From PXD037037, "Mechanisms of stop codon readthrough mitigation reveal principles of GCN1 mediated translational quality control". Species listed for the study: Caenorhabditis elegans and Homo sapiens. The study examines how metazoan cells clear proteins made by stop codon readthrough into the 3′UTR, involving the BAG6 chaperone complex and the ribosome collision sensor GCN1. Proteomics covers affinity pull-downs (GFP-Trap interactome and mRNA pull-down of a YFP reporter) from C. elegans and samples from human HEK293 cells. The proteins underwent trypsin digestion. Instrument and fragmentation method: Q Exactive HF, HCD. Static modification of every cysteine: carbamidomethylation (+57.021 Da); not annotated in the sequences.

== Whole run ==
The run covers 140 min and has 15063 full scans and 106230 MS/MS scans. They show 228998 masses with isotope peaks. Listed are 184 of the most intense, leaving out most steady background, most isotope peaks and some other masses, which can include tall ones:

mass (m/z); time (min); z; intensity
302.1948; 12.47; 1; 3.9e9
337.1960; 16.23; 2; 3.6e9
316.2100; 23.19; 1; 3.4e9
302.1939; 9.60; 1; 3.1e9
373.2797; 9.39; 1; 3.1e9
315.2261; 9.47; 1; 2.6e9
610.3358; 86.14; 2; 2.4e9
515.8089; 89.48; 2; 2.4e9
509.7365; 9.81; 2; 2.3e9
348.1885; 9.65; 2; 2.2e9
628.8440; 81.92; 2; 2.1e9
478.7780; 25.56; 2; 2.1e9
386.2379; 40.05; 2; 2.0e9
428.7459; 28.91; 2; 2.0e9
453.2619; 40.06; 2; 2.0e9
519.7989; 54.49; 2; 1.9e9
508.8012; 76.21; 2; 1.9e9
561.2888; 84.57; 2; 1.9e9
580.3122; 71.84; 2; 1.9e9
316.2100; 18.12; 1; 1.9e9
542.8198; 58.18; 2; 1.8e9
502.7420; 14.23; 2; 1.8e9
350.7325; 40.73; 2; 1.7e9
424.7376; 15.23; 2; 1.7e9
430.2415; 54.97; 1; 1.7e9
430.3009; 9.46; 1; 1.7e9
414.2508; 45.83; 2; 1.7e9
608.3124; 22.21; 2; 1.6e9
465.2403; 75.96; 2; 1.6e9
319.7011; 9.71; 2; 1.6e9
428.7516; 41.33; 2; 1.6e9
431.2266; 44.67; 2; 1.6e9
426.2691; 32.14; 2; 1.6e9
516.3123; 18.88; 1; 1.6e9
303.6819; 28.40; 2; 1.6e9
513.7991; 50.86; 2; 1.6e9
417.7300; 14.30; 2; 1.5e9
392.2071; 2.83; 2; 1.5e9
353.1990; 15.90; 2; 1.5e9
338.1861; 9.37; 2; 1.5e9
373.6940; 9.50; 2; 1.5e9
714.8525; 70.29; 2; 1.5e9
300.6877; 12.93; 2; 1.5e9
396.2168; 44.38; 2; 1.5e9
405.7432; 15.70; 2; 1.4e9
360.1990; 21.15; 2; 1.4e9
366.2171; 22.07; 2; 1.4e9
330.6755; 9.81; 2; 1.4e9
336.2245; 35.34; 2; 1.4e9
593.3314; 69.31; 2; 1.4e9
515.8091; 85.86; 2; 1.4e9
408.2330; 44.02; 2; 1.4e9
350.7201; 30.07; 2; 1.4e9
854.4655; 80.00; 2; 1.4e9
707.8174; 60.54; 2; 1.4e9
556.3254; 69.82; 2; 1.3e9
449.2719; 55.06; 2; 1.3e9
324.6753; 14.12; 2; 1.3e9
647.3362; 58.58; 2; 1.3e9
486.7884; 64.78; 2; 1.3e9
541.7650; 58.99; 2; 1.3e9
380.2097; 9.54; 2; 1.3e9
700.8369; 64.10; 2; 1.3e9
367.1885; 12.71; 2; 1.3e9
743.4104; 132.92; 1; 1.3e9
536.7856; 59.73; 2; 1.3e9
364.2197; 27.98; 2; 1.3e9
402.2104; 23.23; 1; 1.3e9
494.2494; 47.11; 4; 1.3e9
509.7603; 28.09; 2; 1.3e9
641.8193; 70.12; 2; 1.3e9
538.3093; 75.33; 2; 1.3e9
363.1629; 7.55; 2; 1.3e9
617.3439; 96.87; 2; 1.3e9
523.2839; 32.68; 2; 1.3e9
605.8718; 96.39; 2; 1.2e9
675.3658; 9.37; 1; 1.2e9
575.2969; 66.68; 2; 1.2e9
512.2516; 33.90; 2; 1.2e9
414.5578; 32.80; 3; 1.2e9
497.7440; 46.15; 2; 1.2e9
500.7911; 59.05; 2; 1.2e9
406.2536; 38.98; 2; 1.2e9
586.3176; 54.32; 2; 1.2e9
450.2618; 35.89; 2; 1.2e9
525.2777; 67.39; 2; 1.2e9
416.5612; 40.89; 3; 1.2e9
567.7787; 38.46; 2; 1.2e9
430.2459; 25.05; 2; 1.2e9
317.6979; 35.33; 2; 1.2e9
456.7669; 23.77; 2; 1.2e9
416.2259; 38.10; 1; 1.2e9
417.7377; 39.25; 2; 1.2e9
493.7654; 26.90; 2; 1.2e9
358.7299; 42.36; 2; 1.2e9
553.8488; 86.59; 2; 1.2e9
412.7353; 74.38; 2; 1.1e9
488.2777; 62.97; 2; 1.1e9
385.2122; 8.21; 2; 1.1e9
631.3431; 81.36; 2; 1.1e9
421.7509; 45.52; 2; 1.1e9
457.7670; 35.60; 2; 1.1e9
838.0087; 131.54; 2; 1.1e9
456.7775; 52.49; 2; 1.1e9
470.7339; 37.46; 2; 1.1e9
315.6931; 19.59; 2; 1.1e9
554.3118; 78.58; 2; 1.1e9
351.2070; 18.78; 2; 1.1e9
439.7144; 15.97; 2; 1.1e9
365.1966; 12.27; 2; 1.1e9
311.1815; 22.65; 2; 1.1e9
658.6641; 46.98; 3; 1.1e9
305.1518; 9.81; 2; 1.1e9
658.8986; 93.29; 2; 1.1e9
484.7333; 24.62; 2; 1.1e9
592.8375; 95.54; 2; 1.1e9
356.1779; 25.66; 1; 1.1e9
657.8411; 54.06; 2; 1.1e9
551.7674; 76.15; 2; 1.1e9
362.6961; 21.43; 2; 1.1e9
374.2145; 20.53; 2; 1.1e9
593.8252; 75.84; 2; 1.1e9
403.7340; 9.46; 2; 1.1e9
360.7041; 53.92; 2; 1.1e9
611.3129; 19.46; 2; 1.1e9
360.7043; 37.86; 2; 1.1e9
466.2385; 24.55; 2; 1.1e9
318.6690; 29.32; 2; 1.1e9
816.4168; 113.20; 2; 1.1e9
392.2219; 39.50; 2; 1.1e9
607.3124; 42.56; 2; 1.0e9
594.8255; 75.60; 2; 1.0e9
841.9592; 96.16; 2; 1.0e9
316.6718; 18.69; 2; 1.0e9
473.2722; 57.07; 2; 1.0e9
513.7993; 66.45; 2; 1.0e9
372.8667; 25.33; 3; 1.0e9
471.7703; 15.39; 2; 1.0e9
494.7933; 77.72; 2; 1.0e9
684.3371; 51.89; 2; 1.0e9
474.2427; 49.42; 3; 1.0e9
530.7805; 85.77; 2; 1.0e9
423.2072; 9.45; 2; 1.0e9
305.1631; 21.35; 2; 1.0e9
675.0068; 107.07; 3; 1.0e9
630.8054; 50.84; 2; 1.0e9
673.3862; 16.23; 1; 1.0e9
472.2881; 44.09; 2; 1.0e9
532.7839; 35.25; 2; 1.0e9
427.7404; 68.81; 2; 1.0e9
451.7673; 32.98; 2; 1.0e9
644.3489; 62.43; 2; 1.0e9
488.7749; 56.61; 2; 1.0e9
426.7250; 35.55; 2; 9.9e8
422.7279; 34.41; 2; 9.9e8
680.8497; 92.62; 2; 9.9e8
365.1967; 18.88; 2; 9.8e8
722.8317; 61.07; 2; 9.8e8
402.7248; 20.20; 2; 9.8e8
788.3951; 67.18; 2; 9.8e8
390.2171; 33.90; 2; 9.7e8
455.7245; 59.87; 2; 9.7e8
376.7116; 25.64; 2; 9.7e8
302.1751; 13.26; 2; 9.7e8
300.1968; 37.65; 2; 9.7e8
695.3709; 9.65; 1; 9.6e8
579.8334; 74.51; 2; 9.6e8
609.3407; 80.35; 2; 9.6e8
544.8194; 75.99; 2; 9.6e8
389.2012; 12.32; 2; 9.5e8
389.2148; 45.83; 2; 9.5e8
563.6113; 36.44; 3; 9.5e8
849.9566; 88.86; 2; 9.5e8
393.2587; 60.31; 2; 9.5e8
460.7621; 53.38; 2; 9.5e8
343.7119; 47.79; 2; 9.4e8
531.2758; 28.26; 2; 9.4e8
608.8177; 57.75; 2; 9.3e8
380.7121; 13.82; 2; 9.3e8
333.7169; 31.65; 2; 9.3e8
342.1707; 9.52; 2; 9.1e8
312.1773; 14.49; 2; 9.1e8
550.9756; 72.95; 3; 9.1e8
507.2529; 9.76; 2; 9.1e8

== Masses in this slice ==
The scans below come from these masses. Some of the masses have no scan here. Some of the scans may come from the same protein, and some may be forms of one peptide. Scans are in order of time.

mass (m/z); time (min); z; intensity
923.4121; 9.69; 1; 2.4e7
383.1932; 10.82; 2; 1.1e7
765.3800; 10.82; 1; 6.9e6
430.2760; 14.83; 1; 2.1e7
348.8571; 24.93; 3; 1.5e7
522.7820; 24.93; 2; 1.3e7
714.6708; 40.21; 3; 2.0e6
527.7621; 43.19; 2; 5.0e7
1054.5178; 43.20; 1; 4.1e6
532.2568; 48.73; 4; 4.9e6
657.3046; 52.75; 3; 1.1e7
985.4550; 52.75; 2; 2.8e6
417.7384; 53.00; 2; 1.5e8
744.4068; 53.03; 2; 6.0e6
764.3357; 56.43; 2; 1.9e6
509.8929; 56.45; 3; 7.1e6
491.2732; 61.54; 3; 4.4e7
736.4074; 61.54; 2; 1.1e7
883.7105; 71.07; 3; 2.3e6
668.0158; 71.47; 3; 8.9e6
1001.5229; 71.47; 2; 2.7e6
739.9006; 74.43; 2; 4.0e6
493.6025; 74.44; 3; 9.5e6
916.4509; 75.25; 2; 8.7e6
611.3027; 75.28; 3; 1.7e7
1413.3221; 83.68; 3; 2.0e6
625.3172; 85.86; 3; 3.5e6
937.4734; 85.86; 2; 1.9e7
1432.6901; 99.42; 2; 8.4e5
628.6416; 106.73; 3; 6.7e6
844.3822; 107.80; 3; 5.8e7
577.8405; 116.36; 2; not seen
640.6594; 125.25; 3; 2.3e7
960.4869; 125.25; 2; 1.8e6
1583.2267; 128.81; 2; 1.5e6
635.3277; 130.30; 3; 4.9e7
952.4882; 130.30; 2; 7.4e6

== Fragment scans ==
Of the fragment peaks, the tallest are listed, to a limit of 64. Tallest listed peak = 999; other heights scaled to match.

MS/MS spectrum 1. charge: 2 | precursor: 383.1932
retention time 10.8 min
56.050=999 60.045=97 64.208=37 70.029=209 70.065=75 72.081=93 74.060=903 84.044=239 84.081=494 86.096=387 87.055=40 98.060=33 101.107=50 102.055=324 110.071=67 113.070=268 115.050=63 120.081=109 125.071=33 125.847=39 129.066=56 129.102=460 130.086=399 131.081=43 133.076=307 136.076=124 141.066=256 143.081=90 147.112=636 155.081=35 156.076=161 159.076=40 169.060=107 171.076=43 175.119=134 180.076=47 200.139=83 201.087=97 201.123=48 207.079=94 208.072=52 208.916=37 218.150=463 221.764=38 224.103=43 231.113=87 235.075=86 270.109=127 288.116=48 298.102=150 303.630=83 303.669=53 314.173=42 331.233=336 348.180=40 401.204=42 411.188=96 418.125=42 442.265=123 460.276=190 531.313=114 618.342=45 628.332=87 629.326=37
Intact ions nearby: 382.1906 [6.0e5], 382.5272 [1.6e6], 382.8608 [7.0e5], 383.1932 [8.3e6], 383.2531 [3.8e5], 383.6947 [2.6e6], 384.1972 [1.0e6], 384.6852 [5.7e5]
Candidate: M[Oxidation]SAELAK
Certainty: very strong, 99%
Source protein: La-related protein 1 (LARP1, Q6PKG0, Homo sapiens)
Fragment matches: 147.112 (y1); 84.081 (imm(K-NH3)); 218.150 (y2); 129.102 (y1-H2O); 130.086 (y1-NH3); 86.096 (imm(L/I)); 331.233 (y3); 102.055 (imm(E)); 84.044 (imm(E-H2O)); 460.276 (y4); 270.109 (int(SAE-H2O)); 442.265 (y4-H2O); 531.313 (y5); 60.045 (imm(S)); 207.079 (a2); 235.075 (b2); 200.139 (y2-H2O); 101.107 (imm(K)); 201.123 (y2-NH3); 288.116 (int(SAE)); 618.342 (y6); 171.076 (b2-CH4SO); 401.204 (int(SAEL)); 314.173 (int(AEL))

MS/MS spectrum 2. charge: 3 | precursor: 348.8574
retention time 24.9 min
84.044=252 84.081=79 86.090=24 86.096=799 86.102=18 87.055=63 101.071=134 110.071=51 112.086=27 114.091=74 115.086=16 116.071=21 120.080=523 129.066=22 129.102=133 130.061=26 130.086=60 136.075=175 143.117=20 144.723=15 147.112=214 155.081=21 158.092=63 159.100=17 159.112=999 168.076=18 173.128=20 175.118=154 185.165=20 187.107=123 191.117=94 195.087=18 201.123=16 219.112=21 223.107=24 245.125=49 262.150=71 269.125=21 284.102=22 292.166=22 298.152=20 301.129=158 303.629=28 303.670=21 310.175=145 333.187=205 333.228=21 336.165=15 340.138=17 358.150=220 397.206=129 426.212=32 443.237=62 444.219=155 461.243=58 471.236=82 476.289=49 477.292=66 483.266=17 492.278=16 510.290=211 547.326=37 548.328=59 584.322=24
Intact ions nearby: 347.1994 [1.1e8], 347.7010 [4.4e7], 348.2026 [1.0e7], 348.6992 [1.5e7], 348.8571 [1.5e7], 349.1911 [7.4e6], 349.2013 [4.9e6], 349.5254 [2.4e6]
Candidate: YHGILQASR
Certainty: very strong, 99%
Source protein: Mitochondrial thiamine pyrophosphate carrier (SLC25A19, Q9HC21, Homo sapiens)
Fragment matches: 86.096 (imm(L/I)); 84.044 (imm(Q-NH3)); 358.150 (b3); 333.187 (y3); 136.075 (imm(Y)); 301.129 (b2); 444.219 (y4-NH3); 175.118 (y1); 101.071 (imm(Q)); 471.236 (b4); 262.150 (y2); 158.092 (y1-NH3); 443.237 (y4-H2O); 461.243 (y4); 110.071 (imm(H)); 245.125 (y2-NH3); 112.086 (imm(R-NH3)); 584.322 (b5); 340.138 (b3-H2O)

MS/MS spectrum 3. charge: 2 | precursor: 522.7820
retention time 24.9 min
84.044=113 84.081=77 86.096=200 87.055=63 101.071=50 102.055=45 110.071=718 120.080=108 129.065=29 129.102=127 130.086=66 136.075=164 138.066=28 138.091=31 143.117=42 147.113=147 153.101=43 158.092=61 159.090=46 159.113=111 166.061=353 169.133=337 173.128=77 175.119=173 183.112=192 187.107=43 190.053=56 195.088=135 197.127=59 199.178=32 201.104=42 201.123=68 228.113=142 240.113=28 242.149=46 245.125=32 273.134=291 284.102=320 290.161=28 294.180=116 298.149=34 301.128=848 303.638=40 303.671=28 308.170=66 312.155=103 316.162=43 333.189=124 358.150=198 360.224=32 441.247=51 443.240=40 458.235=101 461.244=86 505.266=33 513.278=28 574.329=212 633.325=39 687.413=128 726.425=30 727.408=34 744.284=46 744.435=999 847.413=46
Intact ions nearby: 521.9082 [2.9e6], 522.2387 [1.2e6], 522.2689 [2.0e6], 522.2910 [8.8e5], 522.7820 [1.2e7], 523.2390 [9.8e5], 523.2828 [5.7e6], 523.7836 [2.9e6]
The same neutral mass as scan 2, in a different charge state and at about the same time. Recurring here: scan 2's b2, b3, y1, y3 and y4.
Candidate: YHGILQASR
Certainty: very strong, 99%
Source protein: Mitochondrial thiamine pyrophosphate carrier (SLC25A19, Q9HC21, Homo sapiens)
Fragment matches: 744.435 (y7); 301.128 (b2); 110.071 (imm(H)); 273.134 (a2); 574.329 (y5); 86.096 (imm(L/I)); 358.150 (b3); 175.119 (y1); 136.075 (imm(Y)); 195.088 (int(HG)); 687.413 (y6); 333.189 (y3); 84.044 (imm(Q-NH3)); 461.244 (y4); 308.170 (int(HGI)); 158.092 (y1-NH3); 441.247 (y8++); 101.071 (imm(Q)); 242.149 (int(LQ)); 316.162 (y3-NH3); 443.240 (y4-H2O); 727.408 (y7-NH3); 245.125 (y2-NH3); 726.425 (y7-H2O)

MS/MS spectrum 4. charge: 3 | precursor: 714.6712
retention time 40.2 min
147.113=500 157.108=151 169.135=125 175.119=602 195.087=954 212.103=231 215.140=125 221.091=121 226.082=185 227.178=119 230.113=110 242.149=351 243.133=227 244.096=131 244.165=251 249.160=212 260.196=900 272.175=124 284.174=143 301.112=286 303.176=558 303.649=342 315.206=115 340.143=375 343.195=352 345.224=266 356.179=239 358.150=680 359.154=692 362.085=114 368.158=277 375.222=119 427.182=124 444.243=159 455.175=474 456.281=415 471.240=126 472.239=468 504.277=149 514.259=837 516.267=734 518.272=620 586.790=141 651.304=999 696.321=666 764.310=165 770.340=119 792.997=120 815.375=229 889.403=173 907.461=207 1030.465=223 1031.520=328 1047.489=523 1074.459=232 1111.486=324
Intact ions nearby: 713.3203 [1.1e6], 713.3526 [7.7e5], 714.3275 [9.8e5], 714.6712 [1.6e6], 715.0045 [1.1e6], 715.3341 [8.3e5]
Candidate: RLEDFRVDPPM[Oxidation]GEEGNHK
Certainty: strong, 90%
Source protein: La-related protein 1 (LARP1, Q6PKG0, Homo sapiens)
Fragment matches: 514.259 (b4); 516.267 (b8++); 1047.489 (y10-CH4SO); 147.113 (y1); 1031.520 (b8); 1111.486 (y10); 284.174 (y2); 770.340 (y7)

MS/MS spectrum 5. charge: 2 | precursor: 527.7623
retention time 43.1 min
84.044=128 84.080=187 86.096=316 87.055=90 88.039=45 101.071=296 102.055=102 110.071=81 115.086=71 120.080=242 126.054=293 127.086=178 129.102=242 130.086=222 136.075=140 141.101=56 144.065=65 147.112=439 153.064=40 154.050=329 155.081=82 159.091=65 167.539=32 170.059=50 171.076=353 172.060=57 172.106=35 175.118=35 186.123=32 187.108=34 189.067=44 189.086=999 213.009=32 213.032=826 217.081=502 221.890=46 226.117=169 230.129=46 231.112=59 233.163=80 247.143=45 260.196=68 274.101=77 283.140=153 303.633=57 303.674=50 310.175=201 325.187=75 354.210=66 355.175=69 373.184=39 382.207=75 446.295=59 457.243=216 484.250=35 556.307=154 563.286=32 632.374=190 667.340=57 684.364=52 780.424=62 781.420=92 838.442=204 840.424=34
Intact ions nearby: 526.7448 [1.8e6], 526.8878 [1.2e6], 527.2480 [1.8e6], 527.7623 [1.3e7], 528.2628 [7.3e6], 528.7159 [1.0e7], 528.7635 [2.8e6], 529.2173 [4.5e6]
Candidate: SEGPQVFYK
Certainty: very strong, 99%
Source protein: Mitochondrial thiamine pyrophosphate carrier (SLC25A19, Q9HC21, Homo sapiens)
Fragment matches: 189.086 (a2); 217.081 (b2); 147.112 (y1); 101.071 (imm(Q)); 129.102 (y1-H2O); 120.080 (imm(F)); 130.086 (y1-NH3); 457.243 (y3); 838.442 (y7); 310.175 (y2); 84.080 (imm(K-NH3)); 556.307 (y4); 283.140 (int(GPQ)); 136.075 (imm(Y)); 84.044 (imm(E-H2O)); 102.055 (imm(E)); 781.420 (y6); 274.101 (b3); 325.187 (int(PQV)); 382.207 (int(GPQV)); 667.340 (y5-NH3); 684.364 (y5); 484.250 (y8++)

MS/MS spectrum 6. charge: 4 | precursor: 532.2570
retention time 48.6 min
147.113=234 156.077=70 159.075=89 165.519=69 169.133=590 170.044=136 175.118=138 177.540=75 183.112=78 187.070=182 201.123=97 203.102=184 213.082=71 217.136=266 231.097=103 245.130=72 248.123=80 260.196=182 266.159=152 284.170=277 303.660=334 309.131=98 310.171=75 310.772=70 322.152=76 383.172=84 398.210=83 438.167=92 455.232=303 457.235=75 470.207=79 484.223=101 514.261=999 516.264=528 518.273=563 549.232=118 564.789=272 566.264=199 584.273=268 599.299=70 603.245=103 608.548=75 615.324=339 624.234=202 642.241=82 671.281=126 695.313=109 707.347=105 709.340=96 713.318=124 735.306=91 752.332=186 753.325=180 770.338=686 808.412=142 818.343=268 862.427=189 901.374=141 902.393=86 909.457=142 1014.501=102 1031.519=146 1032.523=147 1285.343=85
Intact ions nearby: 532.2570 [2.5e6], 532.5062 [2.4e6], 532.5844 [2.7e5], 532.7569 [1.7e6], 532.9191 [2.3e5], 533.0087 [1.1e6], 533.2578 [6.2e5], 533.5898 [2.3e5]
Against scan 4, this peptide measures about 15.99 Da lighter. The peaks in common include that scan's b4, b8, b8++, y1, y2 and y7.
Candidate: RLEDFRVDPPMGEEGNHK
Certainty: very strong, 99%
Source protein: La-related protein 1 (LARP1, Q6PKG0, Homo sapiens)
Fragment matches: 514.261 (b4); 770.338 (y7); 516.264 (b8++); 455.232 (y4); 284.170 (y2); 564.789 (b9++); 584.273 (y5); 147.113 (y1); 566.264 (y5-H2O); 752.332 (y7-H2O); 187.070 (int(GE)); 266.159 (y2-H2O); 1032.523 (b8 iso1); 1031.519 (b8); 901.374 (y8); 713.318 (y6); 695.313 (y6-H2O); 707.347 (b12++); 1014.501 (b8-NH3); 309.131 (int(GNH)); 709.340 (parent+++); 438.167 (int(EGNH)); 159.075 (int(GE-CO)); 383.172 (int(PPMG)); 398.210 (y3)

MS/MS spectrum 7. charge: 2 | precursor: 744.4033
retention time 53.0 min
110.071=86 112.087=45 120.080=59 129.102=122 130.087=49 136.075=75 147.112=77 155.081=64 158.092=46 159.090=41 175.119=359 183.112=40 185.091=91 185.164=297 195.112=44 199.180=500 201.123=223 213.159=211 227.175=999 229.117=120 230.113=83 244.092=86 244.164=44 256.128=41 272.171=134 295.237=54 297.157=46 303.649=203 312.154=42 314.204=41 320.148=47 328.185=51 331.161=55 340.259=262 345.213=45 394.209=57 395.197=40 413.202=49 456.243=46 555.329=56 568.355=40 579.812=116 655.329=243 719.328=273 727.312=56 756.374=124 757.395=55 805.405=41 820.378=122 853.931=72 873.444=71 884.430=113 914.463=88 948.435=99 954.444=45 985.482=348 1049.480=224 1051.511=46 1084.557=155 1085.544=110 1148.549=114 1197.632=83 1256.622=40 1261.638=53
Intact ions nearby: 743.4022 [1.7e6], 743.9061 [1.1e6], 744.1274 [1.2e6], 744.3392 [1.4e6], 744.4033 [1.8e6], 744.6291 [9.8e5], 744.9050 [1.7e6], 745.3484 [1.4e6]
Candidate: ILIVTQTPHYM[Oxidation]R
Certainty: very strong, 99%
Source protein: La-related protein 1 (LARP1, Q6PKG0, Homo sapiens)
Fragment matches: 227.175 (b2); 199.180 (a2); 175.119 (y1); 985.482 (y8-CH4SO); 185.164 (int(IV-CO)); 719.328 (y5); 340.259 (b3); 655.329 (y5-CH4SO); 1049.480 (y8); 201.123 (int(VT)); 213.159 (int(IV)); 1084.557 (y9-CH4SO); 756.374 (y6-CH4SO); 820.378 (y6); 1148.549 (y9); 884.430 (y7-CH4SO); 948.435 (y7); 110.071 (imm(H)); 1197.632 (y10-CH4SO); 230.113 (int(TQ)); 136.075 (imm(Y)); 331.161 (int(TQT)); 1261.638 (y10); 158.092 (y1-NH3); 112.087 (imm(R-NH3)); 183.112 (int(VT-H2O))

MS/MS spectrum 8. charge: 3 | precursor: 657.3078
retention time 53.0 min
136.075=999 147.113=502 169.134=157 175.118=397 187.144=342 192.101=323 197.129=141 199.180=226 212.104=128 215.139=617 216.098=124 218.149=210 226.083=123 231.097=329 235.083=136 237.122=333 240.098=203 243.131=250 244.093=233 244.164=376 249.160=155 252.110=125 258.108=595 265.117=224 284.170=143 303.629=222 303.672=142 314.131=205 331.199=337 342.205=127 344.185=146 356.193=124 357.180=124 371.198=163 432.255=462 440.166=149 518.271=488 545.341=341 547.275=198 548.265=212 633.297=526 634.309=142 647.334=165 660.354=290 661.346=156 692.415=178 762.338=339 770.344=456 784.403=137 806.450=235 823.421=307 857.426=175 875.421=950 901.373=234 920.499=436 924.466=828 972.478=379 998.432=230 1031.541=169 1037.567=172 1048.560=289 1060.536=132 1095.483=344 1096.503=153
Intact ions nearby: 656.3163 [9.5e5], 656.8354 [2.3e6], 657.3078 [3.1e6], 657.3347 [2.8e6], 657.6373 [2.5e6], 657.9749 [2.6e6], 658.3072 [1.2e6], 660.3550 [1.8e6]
Relative to scan 6, the neutral mass is about 156.10 Da lighter. Shared peaks include scan 6's y1, y2, y7 and y8. Moved by the same mass: that scan's b8 to 875.421 (b7 here).
Candidate: LEDFRVDPPMGEEGNHK
Certainty: strong, 90%
Source protein: La-related protein 1 (LARP1, Q6PKG0, Homo sapiens)
Fragment matches: 875.421 (b7); 215.139 (a2); 147.113 (y1); 518.271 (int(DFRV)); 770.344 (y7); 972.478 (b8); 1095.483 (y10); 243.131 (b2); 901.373 (y8); 998.432 (y9); 857.426 (b7-H2O); 284.170 (y2)

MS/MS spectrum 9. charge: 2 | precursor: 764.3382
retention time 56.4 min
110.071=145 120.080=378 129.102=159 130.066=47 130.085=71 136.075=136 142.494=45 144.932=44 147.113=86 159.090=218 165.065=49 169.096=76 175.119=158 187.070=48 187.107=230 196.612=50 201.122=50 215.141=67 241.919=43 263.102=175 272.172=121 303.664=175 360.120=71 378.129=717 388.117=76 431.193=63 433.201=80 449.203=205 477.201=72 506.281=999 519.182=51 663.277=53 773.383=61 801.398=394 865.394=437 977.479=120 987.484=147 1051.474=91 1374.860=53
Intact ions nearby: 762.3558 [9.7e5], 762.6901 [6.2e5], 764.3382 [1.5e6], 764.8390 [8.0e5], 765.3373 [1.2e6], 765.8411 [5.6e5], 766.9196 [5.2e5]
Candidate: FDDVWPM[Oxidation]DPHPR
Certainty: very strong, 99%
Source protein: HCLS1-associated protein X-1 (HAX1, O00165, Homo sapiens)
Fragment matches: 506.281 (y4); 378.129 (b3); 865.394 (y7); 801.398 (y7-CH4SO); 120.080 (imm(F)); 159.090 (imm(W)); 449.203 (a4); 263.102 (b2); 175.119 (y1); 987.484 (y8-CH4SO); 110.071 (imm(H)); 272.172 (y2); 1051.474 (y8); 433.201 (y7++); 477.201 (b4); 360.120 (b3-H2O); 663.277 (b5)

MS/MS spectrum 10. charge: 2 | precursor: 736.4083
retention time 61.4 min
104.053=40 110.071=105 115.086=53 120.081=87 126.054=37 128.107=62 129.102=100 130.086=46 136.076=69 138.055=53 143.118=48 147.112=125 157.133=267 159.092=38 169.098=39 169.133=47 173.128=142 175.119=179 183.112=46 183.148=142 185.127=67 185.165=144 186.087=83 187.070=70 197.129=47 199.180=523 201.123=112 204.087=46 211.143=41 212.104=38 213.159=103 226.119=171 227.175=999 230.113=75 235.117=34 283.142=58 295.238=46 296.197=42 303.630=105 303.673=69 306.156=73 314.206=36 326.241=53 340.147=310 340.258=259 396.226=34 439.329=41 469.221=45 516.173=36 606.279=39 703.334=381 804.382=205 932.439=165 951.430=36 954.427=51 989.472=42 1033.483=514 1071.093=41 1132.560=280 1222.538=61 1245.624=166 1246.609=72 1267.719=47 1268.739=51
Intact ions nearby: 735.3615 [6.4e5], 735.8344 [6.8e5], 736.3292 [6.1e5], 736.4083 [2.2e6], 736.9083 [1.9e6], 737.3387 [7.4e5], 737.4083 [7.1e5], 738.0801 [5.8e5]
Relative to scan 7, this peptide measures about 15.99 Da lighter. The peaks in common include that scan's b2, b3 and y1. Moved by the same mass: that scan's y5 to 703.334, y6 to 804.382, y7 to 932.439, y8 to 1033.483, y9 to 1132.560.
Candidate: ILIVTQTPHYMR
Certainty: very strong, 99%
Source protein: La-related protein 1 (LARP1, Q6PKG0, Homo sapiens)
Fragment matches: 227.175 (b2); 199.180 (a2); 1033.483 (y8); 703.334 (y5); 1132.560 (y9); 340.258 (b3); 804.382 (y6); 175.119 (y1); 1245.624 (y10); 932.439 (y7); 185.165 (int(IV-CO)); 173.128 (int(VT-CO)); 201.123 (int(VT)); 110.071 (imm(H)); 213.159 (int(IV)); 230.113 (int(TQ)); 306.156 (y2); 136.076 (imm(Y)); 326.241 (int(LIV)); 183.112 (int(VT-H2O)); 469.221 (y3); 296.197 (int(IVT-H2O)); 439.329 (b4); 104.053 (imm(M)); 606.279 (y4); 212.104 (int(TQ-H2O)); 314.206 (int(IVT)); 235.117 (int(PH))

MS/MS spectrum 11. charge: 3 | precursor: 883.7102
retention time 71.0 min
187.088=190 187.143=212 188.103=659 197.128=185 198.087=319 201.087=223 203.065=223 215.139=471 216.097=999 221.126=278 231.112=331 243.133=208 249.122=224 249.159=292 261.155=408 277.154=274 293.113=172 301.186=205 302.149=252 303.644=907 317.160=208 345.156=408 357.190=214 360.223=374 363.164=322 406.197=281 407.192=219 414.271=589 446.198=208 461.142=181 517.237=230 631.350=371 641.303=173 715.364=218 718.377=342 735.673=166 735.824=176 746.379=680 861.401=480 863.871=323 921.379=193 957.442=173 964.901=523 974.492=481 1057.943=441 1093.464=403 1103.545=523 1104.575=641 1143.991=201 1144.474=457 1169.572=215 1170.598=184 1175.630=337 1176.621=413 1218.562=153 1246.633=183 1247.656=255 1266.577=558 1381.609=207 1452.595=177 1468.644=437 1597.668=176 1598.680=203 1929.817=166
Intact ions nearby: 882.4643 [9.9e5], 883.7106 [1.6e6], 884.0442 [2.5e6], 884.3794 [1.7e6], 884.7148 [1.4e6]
Candidate: NTFTAWSDEESDYEIDDRDVNK
Certainty: very strong, 99%
Source protein: La-related protein 1 (LARP1, Q6PKG0, Homo sapiens)
Fragment matches: 216.097 (b2); 746.379 (y6); 188.103 (a2); 1266.577 (y10); 1103.545 (y9); 964.901 (y16++); 974.492 (y8); 861.401 (y7); 215.139 (int(EI-CO)); 1057.943 (y17++); 1468.644 (y12); 261.155 (y2); 345.156 (b3-H2O); 1093.464 (y18++); 360.223 (y3); 631.350 (y5); 231.112 (int(TF-H2O)); 863.871 (y14++); 363.164 (b3); 198.087 (b2-H2O); 406.197 (int(YEI)); 221.126 (int(TF-CO)); 517.237 (b5-H2O); 249.122 (int(TF)); 203.065 (int(SD)); 446.198 (b4-H2O); 243.133 (int(EI)); 1381.609 (y11); 1598.680 (y13 iso1); 1143.991 (y19++); 921.379 (y15++); 1597.668 (y13); 293.113 (int(YE))

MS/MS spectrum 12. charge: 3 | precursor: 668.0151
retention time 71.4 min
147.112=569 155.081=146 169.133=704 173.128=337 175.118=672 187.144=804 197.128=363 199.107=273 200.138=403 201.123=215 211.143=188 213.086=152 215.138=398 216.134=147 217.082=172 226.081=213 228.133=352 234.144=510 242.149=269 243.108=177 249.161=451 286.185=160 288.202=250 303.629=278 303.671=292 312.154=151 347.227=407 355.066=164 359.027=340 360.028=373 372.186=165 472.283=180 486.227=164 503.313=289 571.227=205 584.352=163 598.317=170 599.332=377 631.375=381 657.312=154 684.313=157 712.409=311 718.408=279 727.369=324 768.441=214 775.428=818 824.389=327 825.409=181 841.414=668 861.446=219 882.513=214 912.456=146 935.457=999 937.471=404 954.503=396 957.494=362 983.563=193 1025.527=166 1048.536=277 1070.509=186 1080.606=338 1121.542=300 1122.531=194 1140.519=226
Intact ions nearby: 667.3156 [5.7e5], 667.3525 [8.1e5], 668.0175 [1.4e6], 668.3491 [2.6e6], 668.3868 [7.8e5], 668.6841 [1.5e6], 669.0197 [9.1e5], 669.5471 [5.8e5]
Candidate: KNENLQNLLCGSGAGVISK
Certainty: very strong, 99%
Source protein: Mitochondrial thiamine pyrophosphate carrier (SLC25A19, Q9HC21, Homo sapiens)
Fragment matches: 935.457 (y10); 775.428 (y9); 841.414 (b7); 147.112 (y1); 234.144 (y2); 347.227 (y3); 937.471 (y18++); 215.138 (y4-NH3++); 954.503 (b8); 631.375 (y7); 228.133 (int(AGV)); 824.389 (b7-NH3); 727.369 (b6); 503.313 (y5); 718.408 (y8); 1048.536 (y11); 372.186 (b3); 486.227 (b4); 216.134 (y2-H2O)

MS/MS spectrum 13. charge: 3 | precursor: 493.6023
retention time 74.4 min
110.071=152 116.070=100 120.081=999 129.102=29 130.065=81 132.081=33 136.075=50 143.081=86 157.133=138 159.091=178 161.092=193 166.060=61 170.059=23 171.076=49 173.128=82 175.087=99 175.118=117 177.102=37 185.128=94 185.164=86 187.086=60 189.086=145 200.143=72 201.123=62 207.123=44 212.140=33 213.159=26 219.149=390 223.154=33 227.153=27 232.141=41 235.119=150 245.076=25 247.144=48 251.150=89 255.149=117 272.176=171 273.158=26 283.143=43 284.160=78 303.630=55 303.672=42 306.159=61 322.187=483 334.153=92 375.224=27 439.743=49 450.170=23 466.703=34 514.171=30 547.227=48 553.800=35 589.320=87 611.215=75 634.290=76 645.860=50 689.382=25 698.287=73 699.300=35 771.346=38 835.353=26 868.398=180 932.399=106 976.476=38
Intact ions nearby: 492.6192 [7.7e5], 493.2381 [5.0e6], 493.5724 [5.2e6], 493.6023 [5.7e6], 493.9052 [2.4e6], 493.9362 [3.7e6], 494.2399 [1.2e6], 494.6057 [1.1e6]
Candidate: TSIAKAIAESM[Oxidation]GRK
Certainty: strong, 90%
Source protein: Lon protease homolog 2, peroxisomal (lonp-2, Q9XW87, Caenorhabditis elegans)
Fragment matches: 161.092 (a2); 189.086 (b2); 589.320 (y11++); 284.160 (b3-H2O); 645.860 (y12++); 171.076 (b2-H2O); 553.800 (y10++); 129.102 (y1-H2O); 689.382 (y13++)

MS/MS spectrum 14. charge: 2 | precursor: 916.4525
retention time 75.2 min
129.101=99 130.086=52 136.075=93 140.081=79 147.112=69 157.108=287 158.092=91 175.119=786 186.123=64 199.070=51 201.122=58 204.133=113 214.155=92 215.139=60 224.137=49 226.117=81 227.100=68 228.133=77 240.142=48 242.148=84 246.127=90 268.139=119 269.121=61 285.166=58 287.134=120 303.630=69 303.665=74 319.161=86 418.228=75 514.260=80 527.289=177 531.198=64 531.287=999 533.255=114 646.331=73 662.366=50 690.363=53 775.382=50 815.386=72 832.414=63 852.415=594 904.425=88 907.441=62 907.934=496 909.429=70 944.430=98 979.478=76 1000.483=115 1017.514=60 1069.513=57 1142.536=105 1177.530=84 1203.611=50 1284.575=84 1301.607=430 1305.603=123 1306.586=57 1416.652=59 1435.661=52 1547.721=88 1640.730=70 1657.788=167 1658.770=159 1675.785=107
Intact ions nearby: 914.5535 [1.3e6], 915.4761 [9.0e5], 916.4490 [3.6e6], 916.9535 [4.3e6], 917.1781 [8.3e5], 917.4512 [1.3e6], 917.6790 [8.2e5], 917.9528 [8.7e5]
Candidate: RQIEYYFSVDNLER
Certainty: very strong, 99%
Source protein: La-related protein 1 (LARP1, Q6PKG0, Homo sapiens)
Fragment matches: 531.287 (y4); 175.119 (y1); 907.934 (parent-NH3++); 1301.607 (b10); 157.108 (y1-H2O); 527.289 (b4); 1657.788 (b13); 1658.770 (y13-NH3); 1305.603 (y10); 287.134 (y2-NH3); 268.139 (b2-NH3); 1000.483 (b7); 1675.785 (y13); 1142.536 (y9); 136.075 (imm(Y)); 214.155 (int(QI-CO)); 158.092 (y1-NH3); 1547.721 (y12); 1284.575 (b10-NH3); 242.148 (int(QI)); 514.260 (y4-NH3); 228.133 (int(NL)); 979.478 (y8); 815.386 (y7-NH3); 1640.730 (b13-NH3); 832.414 (y7); 907.441 (parent-H2O++); 1416.652 (y11-H2O); 285.166 (b2); 1069.513 (b8-H2O); 690.363 (b5)

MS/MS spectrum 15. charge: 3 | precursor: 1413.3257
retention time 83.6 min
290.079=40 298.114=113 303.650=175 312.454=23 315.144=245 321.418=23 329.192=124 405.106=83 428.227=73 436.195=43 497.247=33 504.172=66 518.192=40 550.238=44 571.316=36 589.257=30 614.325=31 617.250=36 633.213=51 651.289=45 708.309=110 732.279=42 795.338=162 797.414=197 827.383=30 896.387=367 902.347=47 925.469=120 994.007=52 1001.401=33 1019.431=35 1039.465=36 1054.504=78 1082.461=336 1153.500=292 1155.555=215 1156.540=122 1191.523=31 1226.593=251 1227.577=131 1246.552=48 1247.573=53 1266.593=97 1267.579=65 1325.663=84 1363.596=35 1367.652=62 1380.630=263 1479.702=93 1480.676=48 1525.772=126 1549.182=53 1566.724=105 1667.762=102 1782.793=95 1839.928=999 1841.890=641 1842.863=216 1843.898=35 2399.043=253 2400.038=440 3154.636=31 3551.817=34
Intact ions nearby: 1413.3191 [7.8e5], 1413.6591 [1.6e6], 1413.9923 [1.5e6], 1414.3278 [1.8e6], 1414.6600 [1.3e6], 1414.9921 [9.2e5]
Candidate: no peptide assigned

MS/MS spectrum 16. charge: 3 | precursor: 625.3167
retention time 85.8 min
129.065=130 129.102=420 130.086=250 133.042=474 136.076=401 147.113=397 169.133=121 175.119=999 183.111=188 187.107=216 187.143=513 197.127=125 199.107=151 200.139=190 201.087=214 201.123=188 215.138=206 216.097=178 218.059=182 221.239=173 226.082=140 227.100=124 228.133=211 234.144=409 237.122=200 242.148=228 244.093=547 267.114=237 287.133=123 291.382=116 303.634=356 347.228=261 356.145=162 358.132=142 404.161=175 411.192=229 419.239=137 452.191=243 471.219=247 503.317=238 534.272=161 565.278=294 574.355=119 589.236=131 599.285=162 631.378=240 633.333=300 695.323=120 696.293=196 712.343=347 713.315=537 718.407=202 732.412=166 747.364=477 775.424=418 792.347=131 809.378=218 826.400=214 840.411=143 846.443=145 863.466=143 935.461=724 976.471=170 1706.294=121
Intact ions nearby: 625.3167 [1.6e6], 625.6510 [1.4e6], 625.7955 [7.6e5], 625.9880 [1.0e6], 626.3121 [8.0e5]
Against scan 12, the neutral mass is about 128.10 Da lighter. Shared peaks include that scan's y1, y2, y3, y5, y7, y8, y9 and y10. Shifted by that mass: scan 12's b3 to 244.093 (b2 here), b4 to 358.132 (b3 here), b6 to 599.285 (b5 here), b7 to 713.315 (b6 here), b8 to 826.400 (b7 here).
Candidate: NENLQNLLCGSGAGVISK
Certainty: very strong, 99%
Source protein: Mitochondrial thiamine pyrophosphate carrier (SLC25A19, Q9HC21, Homo sapiens)
Fragment matches: 935.461 (y10); 244.093 (b2); 713.315 (b6); 133.042 (imm(C(cam))); 129.102 (y1-H2O); 775.424 (y9); 234.144 (y2); 147.113 (y1); 347.228 (y3); 130.086 (y1-NH3); 471.219 (b4); 631.378 (y7); 503.317 (y5); 809.378 (b7-NH3); 826.400 (b7); 228.133 (int(AGV)); 215.138 (y4-NH3++); 718.407 (y8); 696.293 (b6-NH3); 216.097 (a2); 599.285 (b5); 358.132 (b3); 226.082 (b2-H2O); 574.355 (y6)

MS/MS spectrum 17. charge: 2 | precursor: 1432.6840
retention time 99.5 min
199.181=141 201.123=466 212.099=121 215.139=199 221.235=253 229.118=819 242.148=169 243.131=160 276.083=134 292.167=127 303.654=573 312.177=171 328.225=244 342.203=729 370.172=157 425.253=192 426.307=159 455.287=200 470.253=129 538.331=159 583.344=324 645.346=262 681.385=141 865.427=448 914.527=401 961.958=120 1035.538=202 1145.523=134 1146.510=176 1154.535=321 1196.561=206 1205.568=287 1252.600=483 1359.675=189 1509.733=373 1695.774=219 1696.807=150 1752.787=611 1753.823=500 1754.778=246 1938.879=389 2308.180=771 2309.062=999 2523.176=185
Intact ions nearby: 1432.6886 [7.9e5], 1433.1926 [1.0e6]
Candidate: EVIITPN[Deamidated]SAWGGEGSLGCGIGYGYLHR
Certainty: strong, 90%
Source protein: Golgi reassembly-stacking protein 2 (GORASP2, Q9H8Y8, Homo sapiens)
Fragment matches: 2309.062 (y22); 229.118 (b2); 342.203 (b3); 1752.787 (y17); 1252.600 (y11); 201.123 (a2); 865.427 (y7); 1938.879 (y18); 1509.733 (y14); 1205.568 (y23++); 645.346 (y5); 328.225 (int(IIT)); 1695.774 (y16); 1196.561 (y23-H2O++); 1035.538 (y9); 455.287 (b4); 215.139 (int(IT)); 1359.675 (y26-NH3++); 2523.176 (y24); 1146.510 (y22-NH3++); 312.177 (y2); 538.331 (b5-H2O)

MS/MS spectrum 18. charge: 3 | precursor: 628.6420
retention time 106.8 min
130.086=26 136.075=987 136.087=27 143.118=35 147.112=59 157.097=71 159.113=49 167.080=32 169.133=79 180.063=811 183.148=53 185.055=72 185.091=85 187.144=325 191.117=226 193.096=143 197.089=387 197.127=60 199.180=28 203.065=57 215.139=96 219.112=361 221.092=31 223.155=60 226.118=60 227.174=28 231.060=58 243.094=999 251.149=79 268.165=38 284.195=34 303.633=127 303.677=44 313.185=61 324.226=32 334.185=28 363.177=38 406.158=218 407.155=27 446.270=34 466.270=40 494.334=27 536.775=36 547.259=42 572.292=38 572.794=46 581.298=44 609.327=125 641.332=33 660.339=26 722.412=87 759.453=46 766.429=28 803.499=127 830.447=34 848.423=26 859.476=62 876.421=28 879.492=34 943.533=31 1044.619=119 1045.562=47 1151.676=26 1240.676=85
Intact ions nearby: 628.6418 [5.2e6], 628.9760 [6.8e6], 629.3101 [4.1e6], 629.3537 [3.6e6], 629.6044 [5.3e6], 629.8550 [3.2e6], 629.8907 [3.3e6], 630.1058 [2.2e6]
Candidate: unassigned

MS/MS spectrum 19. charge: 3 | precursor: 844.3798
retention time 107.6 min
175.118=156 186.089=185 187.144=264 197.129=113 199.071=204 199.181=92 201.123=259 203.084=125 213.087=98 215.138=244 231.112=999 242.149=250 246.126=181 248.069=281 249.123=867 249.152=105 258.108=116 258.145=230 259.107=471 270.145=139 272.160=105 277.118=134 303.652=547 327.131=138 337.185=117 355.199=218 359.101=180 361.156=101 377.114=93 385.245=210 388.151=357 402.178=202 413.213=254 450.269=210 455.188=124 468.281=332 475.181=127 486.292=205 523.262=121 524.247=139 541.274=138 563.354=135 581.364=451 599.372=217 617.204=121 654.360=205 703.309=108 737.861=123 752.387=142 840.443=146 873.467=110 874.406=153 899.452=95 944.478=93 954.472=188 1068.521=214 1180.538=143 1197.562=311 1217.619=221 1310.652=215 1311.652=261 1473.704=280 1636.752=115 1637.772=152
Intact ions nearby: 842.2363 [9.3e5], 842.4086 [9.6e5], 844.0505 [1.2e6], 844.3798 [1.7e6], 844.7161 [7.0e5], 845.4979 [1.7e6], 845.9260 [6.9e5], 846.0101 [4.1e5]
Candidate: unassigned

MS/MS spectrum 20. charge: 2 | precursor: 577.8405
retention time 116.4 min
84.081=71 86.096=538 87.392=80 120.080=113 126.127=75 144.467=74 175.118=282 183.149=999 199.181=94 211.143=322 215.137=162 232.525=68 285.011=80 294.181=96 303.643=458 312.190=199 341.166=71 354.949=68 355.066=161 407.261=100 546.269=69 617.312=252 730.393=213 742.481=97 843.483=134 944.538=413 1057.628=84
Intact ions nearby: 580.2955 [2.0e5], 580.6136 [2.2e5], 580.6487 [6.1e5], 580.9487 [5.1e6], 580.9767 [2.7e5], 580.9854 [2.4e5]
Candidate: PITLIASFHR
Certainty: strong, 90%
Source protein: La-related protein 1 (LARP1, Q6PKG0, Homo sapiens)
Fragment matches: 183.149 (a2); 86.096 (imm(L/I)); 944.538 (y8); 211.143 (b2); 175.118 (y1); 617.312 (y5); 730.393 (y6); 312.190 (b3); 215.137 (int(IT)); 843.483 (b8); 120.080 (imm(F)); 407.261 (b4-H2O); 294.181 (b3-H2O); 1057.628 (y9); 546.269 (y4)

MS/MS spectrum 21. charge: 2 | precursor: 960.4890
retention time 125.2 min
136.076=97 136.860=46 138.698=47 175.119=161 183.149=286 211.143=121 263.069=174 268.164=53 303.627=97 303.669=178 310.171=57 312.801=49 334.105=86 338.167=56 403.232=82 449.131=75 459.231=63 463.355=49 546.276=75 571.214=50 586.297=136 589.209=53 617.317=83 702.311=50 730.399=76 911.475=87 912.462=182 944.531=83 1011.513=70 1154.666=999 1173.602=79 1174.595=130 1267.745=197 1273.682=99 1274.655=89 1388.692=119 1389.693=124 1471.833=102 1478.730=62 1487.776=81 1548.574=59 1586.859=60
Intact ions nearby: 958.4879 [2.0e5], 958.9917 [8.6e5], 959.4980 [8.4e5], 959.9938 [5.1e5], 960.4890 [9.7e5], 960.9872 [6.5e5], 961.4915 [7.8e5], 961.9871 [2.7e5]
Against scan 20, the neutral mass is about 765.30 Da heavier. Shared peaks include that scan's y1, y4, y5, y6 and y8.
Candidate: M[Oxidation]DADGFLPITLIASFHR
Certainty: very strong, 99%
Source protein: La-related protein 1 (LARP1, Q6PKG0, Homo sapiens)
Fragment matches: 1154.666 (y10); 183.149 (int(LP-CO)); 1267.745 (y11); 263.069 (b2); 175.119 (y1); 211.143 (int(LP)); 1471.833 (y13); 334.105 (b3); 617.317 (y5); 944.531 (y8); 730.399 (y6); 546.276 (y4); 449.131 (b4); 1586.859 (y14); 702.311 (b7-CH4SO)

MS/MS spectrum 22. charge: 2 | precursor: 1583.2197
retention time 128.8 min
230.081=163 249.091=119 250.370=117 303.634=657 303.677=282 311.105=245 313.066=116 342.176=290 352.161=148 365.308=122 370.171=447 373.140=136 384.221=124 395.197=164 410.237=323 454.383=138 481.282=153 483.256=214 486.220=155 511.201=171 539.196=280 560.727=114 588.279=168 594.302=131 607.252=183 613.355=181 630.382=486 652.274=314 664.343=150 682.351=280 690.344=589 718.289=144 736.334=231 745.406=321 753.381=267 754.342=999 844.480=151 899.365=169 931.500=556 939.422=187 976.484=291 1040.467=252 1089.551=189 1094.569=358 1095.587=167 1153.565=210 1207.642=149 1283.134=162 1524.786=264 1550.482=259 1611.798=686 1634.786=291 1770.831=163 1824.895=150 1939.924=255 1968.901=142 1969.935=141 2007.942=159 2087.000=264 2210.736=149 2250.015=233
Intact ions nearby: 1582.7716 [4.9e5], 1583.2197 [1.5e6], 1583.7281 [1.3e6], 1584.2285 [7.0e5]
Candidate: YM[Oxidation]NNITYYFDNVSSTELYSVDQELLK
Certainty: strong, 90%
Source protein: La-related protein 1 (LARP1, Q6PKG0, Homo sapiens)
Fragment matches: 1611.798 (y14); 931.500 (y8); 630.382 (y5); 1094.569 (y9); 745.406 (y6); 652.274 (b5); 342.176 (int(NNI)); 539.196 (b4); 1524.786 (y13); 2087.000 (y18); 1939.924 (y17); 311.105 (b2); 613.355 (y5-NH3); 899.365 (b7-NH3); 588.279 (b5-CH4SO); 486.220 (int(DQEL)); 844.480 (y7); 1824.895 (y16); 1207.642 (y10)

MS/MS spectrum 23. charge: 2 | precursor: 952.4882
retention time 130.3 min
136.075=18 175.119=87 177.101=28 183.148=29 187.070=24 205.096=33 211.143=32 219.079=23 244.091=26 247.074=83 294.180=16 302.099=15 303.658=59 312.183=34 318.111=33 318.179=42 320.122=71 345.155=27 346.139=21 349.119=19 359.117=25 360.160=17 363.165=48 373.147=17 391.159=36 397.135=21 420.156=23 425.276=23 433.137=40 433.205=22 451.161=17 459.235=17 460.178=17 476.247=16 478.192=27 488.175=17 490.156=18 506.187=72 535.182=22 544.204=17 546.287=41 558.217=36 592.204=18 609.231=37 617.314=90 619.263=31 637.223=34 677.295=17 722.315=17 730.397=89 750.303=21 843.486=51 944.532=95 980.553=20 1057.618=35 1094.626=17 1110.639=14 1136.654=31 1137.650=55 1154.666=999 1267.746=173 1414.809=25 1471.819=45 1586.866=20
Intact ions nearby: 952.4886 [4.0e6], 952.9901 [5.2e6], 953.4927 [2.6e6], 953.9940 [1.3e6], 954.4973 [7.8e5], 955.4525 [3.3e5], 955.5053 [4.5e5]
Against scan 21, this peptide measures about 16.00 Da lighter. The peaks in common include scan 21's y4, y5, y6, y8, y10, y11, y13 and y14. Moved by the same mass: that scan's b2 to 247.074, b3 to 318.111, b4 to 433.137.
Candidate: MDADGFLPITLIASFHR
Certainty: very strong, 99%
Source protein: La-related protein 1 (LARP1, Q6PKG0, Homo sapiens)
Fragment matches: 1154.666 (y10); 1267.746 (y11); 944.532 (y8); 617.314 (y5); 730.397 (y6); 175.119 (y1); 247.074 (b2); 320.122 (int(DGF)); 1137.650 (y10-NH3); 843.486 (y7); 1471.819 (y13); 318.179 (int(GFL)); 546.287 (y4); 433.137 (b4); 609.231 (a6); 391.159 (int(ADGF)); 1057.618 (y9); 637.223 (b6); 312.183 (y2); 205.096 (int(GF)); 318.111 (b3); 211.143 (int(LP)); 1136.654 (y10-H2O); 183.148 (int(LP-CO)); 177.101 (int(GF-CO)); 244.091 (int(ADG)); 1414.809 (y12); 359.117 (int(DADG)); 187.070 (int(DA)); 425.276 (int(LPIT)); 219.079 (a2); 433.205 (int(DGFL)); 750.303 (b7); 1586.866 (y14); 490.156 (b5); 722.315 (a7); 302.099 (int(DAD))

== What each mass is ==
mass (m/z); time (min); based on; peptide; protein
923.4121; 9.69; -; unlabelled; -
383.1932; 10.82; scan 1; M[Oxidation]SAELAK; LARP1
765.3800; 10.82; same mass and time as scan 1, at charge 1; M[Oxidation]SAELAK; LARP1
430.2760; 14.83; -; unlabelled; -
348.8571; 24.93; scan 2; YHGILQASR; SLC25A19
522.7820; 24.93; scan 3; YHGILQASR; SLC25A19
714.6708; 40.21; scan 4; RLEDFRVDPPM[Oxidation]GEEGNHK; LARP1
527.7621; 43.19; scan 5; SEGPQVFYK; SLC25A19
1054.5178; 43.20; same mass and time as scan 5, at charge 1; SEGPQVFYK; SLC25A19
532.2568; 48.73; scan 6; RLEDFRVDPPMGEEGNHK; LARP1
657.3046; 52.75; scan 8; LEDFRVDPPMGEEGNHK; LARP1
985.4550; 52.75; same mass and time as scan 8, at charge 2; LEDFRVDPPMGEEGNHK; LARP1
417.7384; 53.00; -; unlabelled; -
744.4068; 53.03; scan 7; ILIVTQTPHYM[Oxidation]R; LARP1
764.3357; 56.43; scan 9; FDDVWPM[Oxidation]DPHPR; HAX1
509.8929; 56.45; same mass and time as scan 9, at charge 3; FDDVWPM[Oxidation]DPHPR; HAX1
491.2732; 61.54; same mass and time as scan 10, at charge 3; ILIVTQTPHYMR; LARP1
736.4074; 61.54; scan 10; ILIVTQTPHYMR; LARP1
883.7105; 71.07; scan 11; NTFTAWSDEESDYEIDDRDVNK; LARP1
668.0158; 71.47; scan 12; KNENLQNLLCGSGAGVISK; SLC25A19
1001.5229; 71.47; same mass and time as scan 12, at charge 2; KNENLQNLLCGSGAGVISK; SLC25A19
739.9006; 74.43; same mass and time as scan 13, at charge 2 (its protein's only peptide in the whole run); TSIAKAIAESM[Oxidation]GRK; lonp-2 (rests on one peptide)
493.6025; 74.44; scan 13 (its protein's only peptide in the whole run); TSIAKAIAESM[Oxidation]GRK; lonp-2 (rests on one peptide)
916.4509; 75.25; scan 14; RQIEYYFSVDNLER; LARP1
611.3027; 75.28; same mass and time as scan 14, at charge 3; RQIEYYFSVDNLER; LARP1
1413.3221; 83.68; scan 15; unlabelled; -
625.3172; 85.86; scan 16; NENLQNLLCGSGAGVISK; SLC25A19
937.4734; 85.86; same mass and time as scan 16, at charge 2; NENLQNLLCGSGAGVISK; SLC25A19
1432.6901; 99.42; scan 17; EVIITPN[Deamidated]SAWGGEGSLGCGIGYGYLHR; GORASP2
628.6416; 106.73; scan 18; unlabelled; -
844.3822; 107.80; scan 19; unlabelled; -
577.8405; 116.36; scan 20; PITLIASFHR; LARP1
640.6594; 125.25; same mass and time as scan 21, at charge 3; M[Oxidation]DADGFLPITLIASFHR; LARP1
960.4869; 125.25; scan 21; M[Oxidation]DADGFLPITLIASFHR; LARP1
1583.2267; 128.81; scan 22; YM[Oxidation]NNITYYFDNVSSTELYSVDQELLK; LARP1
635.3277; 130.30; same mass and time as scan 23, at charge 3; MDADGFLPITLIASFHR; LARP1
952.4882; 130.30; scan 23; MDADGFLPITLIASFHR; LARP1

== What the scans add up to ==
- Scans 1, 4, 6, 7, 8, 10, 11, 14, 20, 21, 22 and 23: 9 peptides of La-related protein 1 (LARP1, Q6PKG0, Homo sapiens). These scans cover residues 379-404, 409-422, 430-446, 621-654, 671-677 and 1020-1037 of its 1096 residues.
- Scans 2, 3, 5, 12 and 16: 4 peptides of Mitochondrial thiamine pyrophosphate carrier (SLC25A19, Q9HC21, Homo sapiens). These scans cover residues 59-67, 168-176 and 213-231 of its 320 residues.